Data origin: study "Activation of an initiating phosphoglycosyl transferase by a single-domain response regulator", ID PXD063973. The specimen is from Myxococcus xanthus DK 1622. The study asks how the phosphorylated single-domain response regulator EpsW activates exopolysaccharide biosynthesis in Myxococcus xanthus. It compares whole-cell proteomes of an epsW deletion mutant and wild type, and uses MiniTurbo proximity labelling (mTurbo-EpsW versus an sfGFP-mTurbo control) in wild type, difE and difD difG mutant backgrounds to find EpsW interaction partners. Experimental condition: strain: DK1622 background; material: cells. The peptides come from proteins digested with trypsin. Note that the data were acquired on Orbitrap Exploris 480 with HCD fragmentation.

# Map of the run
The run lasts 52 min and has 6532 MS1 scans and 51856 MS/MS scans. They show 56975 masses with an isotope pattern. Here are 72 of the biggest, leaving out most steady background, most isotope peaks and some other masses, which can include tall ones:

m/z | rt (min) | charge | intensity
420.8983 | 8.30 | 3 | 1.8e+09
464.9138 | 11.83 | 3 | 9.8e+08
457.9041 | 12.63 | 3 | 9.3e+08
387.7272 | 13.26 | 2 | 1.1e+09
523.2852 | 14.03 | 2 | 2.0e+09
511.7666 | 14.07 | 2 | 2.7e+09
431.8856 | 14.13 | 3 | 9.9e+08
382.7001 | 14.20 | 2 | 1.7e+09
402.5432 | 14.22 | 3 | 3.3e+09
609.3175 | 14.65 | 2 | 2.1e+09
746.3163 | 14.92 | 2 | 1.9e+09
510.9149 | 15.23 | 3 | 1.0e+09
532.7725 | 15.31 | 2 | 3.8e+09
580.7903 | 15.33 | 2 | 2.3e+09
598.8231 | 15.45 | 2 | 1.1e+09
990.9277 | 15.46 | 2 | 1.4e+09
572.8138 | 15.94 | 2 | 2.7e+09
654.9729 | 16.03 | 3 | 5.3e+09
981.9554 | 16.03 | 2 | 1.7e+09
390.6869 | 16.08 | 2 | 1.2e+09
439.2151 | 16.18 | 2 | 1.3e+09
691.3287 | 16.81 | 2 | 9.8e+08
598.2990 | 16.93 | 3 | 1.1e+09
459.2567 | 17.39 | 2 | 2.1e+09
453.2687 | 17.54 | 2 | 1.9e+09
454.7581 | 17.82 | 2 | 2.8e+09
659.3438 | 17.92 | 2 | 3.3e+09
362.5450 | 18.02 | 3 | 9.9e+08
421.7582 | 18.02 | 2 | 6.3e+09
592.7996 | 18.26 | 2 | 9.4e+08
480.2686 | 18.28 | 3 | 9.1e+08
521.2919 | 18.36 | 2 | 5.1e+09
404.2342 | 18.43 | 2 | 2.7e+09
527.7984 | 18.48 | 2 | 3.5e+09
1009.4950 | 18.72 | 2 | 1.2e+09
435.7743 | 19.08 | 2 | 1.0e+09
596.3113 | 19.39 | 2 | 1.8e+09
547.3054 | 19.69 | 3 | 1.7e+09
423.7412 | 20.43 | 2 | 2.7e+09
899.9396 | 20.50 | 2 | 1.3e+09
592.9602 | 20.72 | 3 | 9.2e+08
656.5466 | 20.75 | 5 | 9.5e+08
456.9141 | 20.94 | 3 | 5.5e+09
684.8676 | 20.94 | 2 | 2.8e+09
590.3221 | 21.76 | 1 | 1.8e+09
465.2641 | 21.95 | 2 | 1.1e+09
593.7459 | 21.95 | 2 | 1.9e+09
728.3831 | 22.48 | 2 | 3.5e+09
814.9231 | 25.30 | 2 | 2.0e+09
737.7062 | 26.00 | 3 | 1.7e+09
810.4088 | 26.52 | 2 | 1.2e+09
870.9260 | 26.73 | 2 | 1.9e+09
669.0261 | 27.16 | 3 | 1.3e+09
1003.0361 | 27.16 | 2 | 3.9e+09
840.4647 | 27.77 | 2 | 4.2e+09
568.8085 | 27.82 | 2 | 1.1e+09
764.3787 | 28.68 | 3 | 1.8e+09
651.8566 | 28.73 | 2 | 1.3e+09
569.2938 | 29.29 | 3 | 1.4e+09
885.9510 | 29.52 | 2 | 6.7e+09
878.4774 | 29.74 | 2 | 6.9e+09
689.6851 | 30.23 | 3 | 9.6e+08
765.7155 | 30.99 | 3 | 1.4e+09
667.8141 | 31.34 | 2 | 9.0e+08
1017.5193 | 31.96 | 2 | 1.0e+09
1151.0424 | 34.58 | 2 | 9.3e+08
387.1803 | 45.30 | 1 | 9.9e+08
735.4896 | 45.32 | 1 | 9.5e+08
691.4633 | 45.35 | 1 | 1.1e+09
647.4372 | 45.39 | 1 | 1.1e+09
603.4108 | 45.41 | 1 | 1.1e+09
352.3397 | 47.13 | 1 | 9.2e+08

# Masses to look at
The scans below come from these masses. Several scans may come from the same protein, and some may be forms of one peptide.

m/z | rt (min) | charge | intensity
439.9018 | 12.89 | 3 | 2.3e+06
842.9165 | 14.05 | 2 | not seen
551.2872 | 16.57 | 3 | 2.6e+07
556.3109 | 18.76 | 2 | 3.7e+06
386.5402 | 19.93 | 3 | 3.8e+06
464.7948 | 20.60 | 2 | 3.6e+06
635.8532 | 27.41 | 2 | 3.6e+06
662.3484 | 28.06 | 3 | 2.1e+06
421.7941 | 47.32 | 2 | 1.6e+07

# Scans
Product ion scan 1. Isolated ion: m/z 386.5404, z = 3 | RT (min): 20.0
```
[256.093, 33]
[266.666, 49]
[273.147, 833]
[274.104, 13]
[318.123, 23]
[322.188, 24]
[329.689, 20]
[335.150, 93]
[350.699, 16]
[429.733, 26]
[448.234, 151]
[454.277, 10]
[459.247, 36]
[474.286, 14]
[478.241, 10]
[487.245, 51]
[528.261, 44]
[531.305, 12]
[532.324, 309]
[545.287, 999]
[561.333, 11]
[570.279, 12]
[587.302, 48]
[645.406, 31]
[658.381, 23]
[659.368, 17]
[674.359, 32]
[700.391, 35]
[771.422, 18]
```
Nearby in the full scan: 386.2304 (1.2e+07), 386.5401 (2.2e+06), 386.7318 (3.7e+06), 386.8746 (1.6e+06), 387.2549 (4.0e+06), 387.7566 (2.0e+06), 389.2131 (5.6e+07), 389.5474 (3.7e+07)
Shortlist: {"ALDSALQHFR": "90%"}
From: Aminopeptidase N (MXAN_5137, Q1D232)
Explained peaks: y2 at 322.19 | y5(2+) at 350.70 | y7(2+) at 429.73 | y3 at 459.25 | y8-H2O(2+) at 478.24 | y8(2+) at 487.25 | y4-NH3 at 570.28 | y4 at 587.30 | y5 at 700.39 | y6 at 771.42

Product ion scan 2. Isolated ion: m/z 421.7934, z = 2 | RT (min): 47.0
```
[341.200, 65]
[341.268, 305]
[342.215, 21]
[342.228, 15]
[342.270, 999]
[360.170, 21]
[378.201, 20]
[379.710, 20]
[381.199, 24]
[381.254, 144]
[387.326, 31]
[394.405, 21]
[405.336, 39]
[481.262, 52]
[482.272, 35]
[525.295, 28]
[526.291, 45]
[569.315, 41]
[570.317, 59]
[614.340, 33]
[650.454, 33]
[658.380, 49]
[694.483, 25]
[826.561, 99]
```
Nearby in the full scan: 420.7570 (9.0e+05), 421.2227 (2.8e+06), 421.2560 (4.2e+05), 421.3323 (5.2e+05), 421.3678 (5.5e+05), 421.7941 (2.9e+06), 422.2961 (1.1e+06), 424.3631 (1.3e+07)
Shortlist: unassigned

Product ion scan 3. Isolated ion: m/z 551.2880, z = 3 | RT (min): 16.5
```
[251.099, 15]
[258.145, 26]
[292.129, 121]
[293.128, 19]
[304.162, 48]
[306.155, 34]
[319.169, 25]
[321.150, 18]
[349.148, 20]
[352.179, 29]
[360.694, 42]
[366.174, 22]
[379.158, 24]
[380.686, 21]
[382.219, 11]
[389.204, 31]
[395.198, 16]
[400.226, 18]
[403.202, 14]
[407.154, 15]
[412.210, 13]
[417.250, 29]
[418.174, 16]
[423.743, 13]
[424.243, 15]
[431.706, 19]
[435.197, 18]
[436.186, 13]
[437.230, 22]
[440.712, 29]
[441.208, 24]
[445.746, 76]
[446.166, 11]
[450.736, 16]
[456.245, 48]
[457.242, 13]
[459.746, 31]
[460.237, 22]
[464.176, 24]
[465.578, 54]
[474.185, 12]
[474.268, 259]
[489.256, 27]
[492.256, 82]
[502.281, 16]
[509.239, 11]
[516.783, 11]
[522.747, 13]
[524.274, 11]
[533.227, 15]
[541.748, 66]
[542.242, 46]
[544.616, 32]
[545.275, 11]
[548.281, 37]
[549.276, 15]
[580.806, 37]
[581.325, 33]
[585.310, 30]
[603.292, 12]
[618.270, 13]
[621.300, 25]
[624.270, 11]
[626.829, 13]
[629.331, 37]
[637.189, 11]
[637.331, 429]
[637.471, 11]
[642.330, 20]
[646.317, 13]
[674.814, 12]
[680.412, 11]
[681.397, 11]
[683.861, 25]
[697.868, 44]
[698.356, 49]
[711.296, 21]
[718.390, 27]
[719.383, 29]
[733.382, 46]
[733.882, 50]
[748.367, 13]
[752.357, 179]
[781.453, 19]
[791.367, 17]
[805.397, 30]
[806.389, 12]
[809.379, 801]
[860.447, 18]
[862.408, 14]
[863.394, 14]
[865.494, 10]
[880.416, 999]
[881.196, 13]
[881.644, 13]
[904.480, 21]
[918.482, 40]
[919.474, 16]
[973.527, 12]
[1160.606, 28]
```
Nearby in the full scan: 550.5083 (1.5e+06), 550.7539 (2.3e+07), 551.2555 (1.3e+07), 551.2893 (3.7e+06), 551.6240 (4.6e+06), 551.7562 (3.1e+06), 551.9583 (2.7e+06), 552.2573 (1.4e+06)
Shortlist: no peptide assigned

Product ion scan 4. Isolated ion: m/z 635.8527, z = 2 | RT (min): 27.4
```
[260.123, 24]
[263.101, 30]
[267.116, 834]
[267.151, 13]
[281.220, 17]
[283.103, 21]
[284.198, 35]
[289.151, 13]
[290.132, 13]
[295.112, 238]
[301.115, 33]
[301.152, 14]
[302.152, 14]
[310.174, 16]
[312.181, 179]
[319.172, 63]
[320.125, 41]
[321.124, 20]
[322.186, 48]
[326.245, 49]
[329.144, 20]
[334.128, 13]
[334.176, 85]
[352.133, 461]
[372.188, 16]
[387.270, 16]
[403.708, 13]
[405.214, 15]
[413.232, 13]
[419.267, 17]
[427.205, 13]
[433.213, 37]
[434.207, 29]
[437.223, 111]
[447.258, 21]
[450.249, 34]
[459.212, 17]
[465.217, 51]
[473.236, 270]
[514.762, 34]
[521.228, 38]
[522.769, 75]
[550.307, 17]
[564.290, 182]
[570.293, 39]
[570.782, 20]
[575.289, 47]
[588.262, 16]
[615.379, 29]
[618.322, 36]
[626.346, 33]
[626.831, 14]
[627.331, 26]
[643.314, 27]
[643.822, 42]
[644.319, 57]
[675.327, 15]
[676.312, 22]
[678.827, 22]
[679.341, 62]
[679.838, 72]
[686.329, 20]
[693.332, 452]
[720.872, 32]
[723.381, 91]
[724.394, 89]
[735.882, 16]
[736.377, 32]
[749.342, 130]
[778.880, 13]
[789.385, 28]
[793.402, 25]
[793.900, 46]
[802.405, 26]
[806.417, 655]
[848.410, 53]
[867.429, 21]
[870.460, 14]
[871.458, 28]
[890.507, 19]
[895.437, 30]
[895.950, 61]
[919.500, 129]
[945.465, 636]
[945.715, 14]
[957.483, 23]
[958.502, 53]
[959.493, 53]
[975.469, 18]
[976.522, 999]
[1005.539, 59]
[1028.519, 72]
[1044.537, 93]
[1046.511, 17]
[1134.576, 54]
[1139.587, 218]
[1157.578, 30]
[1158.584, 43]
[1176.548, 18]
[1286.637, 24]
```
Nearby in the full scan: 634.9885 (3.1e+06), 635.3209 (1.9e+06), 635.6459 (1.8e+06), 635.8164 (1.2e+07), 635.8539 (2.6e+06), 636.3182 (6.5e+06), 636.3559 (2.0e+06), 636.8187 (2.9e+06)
Shortlist: {"ILVPVDLSDGSR": "99%"}
From: Universal stress protein (MXAN_3966, Q1D5C7)
Explained peaks: y3 at 319.17 | b3 at 326.25 | y9(2+) at 473.24 | y5 at 521.23 | y10(2+) at 522.77 | y7 at 749.34 | y8 at 848.41 | y9 at 945.47 | y10 at 1044.54
Apparently also in the isolation window: MYGLLENQFR/2 at m/z 635.82, with b2 at 295.11 | y2 at 322.19 | b3 at 352.13 | y3 at 450.25 | b4 at 465.22 | y4 at 564.29 | y5 at 693.33 | y6 at 806.42 | y7 at 919.50 | y8 at 976.52 | y9 at 1139.59

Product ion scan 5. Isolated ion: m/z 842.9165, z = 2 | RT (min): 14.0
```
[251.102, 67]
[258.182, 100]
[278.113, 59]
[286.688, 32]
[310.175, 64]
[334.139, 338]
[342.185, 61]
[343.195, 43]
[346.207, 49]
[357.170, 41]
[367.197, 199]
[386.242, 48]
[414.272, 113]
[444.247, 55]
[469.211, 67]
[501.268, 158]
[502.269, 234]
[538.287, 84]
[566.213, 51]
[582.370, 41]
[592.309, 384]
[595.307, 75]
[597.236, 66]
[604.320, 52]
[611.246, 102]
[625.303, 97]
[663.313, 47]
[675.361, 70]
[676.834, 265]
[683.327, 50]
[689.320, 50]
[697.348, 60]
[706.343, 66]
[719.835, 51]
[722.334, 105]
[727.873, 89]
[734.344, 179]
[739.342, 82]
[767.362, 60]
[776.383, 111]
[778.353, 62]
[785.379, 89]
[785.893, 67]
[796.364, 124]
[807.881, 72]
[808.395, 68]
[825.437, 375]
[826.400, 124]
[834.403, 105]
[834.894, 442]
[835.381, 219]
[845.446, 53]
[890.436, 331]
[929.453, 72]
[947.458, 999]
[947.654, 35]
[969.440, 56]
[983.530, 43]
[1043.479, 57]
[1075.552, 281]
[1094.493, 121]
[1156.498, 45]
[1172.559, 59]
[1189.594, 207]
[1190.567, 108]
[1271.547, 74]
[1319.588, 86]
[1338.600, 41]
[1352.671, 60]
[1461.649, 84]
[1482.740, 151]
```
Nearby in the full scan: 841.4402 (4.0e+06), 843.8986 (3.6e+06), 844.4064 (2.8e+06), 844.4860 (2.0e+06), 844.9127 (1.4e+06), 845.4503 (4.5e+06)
Shortlist: no reliable match

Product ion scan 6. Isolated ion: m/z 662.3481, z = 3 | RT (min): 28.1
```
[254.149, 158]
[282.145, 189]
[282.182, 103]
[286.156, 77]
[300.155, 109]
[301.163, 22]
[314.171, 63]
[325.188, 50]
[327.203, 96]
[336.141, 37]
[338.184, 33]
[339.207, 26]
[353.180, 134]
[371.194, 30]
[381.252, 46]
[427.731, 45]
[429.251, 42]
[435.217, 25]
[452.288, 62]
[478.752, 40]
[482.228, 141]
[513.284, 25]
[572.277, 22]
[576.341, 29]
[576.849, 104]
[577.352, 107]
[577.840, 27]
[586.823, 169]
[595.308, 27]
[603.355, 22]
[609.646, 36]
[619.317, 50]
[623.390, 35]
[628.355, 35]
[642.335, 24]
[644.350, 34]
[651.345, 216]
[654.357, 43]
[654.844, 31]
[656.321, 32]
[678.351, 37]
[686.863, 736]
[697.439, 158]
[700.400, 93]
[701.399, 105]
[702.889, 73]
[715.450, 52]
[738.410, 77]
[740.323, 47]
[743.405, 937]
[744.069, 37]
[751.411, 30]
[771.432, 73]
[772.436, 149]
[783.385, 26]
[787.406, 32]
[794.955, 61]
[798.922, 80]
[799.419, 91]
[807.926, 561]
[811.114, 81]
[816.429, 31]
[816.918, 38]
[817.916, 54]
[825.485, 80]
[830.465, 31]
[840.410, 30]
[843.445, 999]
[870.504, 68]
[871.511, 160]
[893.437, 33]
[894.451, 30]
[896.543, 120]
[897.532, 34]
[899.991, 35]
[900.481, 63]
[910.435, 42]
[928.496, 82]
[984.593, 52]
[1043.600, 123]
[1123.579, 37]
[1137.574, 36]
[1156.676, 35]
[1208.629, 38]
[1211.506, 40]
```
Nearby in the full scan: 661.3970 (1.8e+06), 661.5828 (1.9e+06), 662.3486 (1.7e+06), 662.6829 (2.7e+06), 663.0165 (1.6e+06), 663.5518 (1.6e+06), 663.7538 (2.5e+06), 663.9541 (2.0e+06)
Shortlist: {"EGIAELAEGREDLTNIVR": "99%"}
From: Methyl-accepting chemotaxis protein DifA (difA, Q1CXR0)
Explained peaks: b3-H2O at 282.15 | b3 at 300.16 | internal-IAE at 314.17 | internal-NIV at 327.20 | b4-H2O at 353.18 | b4 at 371.19 | b5-H2O at 482.23 | y10(2+) at 586.82 | b6-H2O at 595.31 | y11-H2O(2+) at 642.34 | y11(2+) at 651.35 | y12-NH3(2+) at 678.35 | y12(2+) at 686.86 | y6-H2O at 697.44 | y6 at 715.45 | y13(2+) at 743.41 | y14-H2O(2+) at 798.92 | y14-NH3(2+) at 799.42 | y14(2+) at 807.93 | y7 at 830.47 | y15(2+) at 843.45 | y16(2+) at 899.99 | y17(2+) at 928.50

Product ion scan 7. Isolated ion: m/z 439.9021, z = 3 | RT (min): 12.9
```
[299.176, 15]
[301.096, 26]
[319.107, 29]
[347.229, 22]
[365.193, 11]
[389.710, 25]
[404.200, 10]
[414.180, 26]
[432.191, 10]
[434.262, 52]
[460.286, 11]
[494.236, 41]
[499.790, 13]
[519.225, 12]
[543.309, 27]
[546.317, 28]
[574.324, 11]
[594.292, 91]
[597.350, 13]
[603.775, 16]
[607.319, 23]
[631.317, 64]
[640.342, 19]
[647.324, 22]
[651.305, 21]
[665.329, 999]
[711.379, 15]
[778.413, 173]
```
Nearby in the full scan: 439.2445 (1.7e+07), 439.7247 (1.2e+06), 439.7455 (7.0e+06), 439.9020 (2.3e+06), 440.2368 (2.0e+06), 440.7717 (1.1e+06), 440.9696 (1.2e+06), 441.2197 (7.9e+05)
Shortlist: {"HQVELANELHK": "90%"}
From: Chromosome partition protein Smc (smc, Q1D2R5)
Explained peaks: b3 at 365.19 | b4 at 494.24 | b5 at 607.32 | y5 at 640.34 | y6 at 711.38
Apparently also in the isolation window: VIAC(+57.02)SLSK/2 at m/z 439.25, with y3 at 347.23 | y4 at 434.26 | y5 at 594.29 | y6 at 665.33 | y7 at 778.41

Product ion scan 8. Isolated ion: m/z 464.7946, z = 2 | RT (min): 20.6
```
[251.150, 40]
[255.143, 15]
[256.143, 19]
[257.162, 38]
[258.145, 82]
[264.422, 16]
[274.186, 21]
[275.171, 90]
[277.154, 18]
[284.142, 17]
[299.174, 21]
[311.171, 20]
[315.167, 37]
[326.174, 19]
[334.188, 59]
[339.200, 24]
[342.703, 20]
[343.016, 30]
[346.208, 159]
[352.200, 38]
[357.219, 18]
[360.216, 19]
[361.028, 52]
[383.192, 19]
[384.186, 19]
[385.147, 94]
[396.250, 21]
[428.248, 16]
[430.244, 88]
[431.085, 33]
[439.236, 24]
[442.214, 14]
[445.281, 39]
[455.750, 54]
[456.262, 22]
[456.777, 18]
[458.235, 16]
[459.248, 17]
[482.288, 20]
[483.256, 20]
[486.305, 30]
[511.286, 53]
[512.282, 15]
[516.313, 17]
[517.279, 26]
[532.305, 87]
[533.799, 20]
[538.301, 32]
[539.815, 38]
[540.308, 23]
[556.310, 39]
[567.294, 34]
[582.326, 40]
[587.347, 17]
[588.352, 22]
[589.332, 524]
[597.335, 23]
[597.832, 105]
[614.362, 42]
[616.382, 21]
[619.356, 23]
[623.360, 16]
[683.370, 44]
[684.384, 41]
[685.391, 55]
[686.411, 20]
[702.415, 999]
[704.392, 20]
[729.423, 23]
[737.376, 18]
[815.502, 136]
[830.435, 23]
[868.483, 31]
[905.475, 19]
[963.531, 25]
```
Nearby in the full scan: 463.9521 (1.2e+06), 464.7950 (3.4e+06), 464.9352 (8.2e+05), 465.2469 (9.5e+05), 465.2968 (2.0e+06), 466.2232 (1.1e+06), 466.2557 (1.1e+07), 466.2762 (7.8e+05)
Shortlist: {"LLLGSVAQK": "99%"}
From: Universal stress protein (MXAN_3966, Q1D5C7)
Explained peaks: y2-H2O at 257.16 | y2-NH3 at 258.15 | y2 at 275.17 | internal-VAQ at 299.17 | internal-GSVA at 315.17 | y7-H2O(2+) at 342.70 | y3 at 346.21 | y4-NH3 at 428.25 | y4 at 445.28 | y5 at 532.31 | y6 at 589.33 | y7-NH3 at 685.39 | y7 at 702.42 | y8 at 815.50

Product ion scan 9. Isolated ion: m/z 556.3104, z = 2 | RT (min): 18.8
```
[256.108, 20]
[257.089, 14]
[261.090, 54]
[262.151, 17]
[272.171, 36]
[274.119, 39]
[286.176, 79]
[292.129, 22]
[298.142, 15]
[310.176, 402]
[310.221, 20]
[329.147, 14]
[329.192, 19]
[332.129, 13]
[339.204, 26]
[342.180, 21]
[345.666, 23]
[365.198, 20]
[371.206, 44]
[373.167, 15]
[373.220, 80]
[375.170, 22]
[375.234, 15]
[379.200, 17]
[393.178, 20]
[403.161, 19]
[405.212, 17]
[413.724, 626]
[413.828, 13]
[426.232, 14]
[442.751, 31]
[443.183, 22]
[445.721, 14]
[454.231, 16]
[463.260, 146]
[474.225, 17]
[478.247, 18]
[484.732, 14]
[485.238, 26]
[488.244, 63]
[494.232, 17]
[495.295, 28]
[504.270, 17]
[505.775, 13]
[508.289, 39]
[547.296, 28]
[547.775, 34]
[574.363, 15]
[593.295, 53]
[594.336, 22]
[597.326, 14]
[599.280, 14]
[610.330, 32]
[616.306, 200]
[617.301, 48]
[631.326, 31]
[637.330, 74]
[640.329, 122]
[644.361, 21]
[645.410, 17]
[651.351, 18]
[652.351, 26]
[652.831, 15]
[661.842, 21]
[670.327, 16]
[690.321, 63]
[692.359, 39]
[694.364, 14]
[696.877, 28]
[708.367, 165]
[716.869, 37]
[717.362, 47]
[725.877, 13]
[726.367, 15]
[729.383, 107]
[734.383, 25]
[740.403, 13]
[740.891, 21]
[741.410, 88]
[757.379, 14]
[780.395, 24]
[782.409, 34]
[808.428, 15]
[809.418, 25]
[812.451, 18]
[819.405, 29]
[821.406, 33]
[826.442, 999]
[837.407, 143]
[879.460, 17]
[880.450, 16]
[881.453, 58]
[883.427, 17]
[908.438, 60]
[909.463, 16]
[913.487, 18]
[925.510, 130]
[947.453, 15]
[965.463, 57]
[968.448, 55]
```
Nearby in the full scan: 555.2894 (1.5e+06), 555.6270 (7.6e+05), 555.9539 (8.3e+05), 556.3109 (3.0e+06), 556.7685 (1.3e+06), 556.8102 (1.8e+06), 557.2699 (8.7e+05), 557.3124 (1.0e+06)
Shortlist: {"SVVPLQDTPR": "99%"}
From: Aminopeptidase N (MXAN_5137, Q1D232)
Explained peaks: y2 at 272.17 | b3 at 286.18 | internal-PLQ at 339.20 | y6(2+) at 365.20 | y3 at 373.22 | y7-NH3(2+) at 405.21 | y7(2+) at 413.72 | internal-PLQD at 454.23 | y8(2+) at 463.26 | y4 at 488.24 | y5-NH3 at 599.28 | y5 at 616.31 | y6 at 729.38 | y7-H2O at 808.43 | y7-NH3 at 809.42 | y7 at 826.44 | y8 at 925.51

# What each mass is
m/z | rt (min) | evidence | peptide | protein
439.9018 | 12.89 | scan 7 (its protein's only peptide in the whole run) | HQVELANELHK | smc (rests on one peptide)
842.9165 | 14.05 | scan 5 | unknown | -
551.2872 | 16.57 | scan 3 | unknown | -
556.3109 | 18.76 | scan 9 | SVVPLQDTPR | Aminopeptidase N (Q1D232)
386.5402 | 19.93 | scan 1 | ALDSALQHFR | Aminopeptidase N (Q1D232)
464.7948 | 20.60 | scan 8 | LLLGSVAQK | Universal stress protein (Q1D5C7)
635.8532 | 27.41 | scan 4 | ILVPVDLSDGSR | Universal stress protein (Q1D5C7)
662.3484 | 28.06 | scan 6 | EGIAELAEGREDLTNIVR | difA
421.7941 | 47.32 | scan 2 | unknown | -

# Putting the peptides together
- Scans 1 and 9: 2 peptides of Aminopeptidase N (MXAN_5137, Q1D232). These scans cover residues 135-144 and 338-347 of its 584 residues.
- Scans 4 and 8: 2 peptides of Universal stress protein (MXAN_3966, Q1D5C7). These scans cover residues 7-18 and 127-135 of its 153 residues.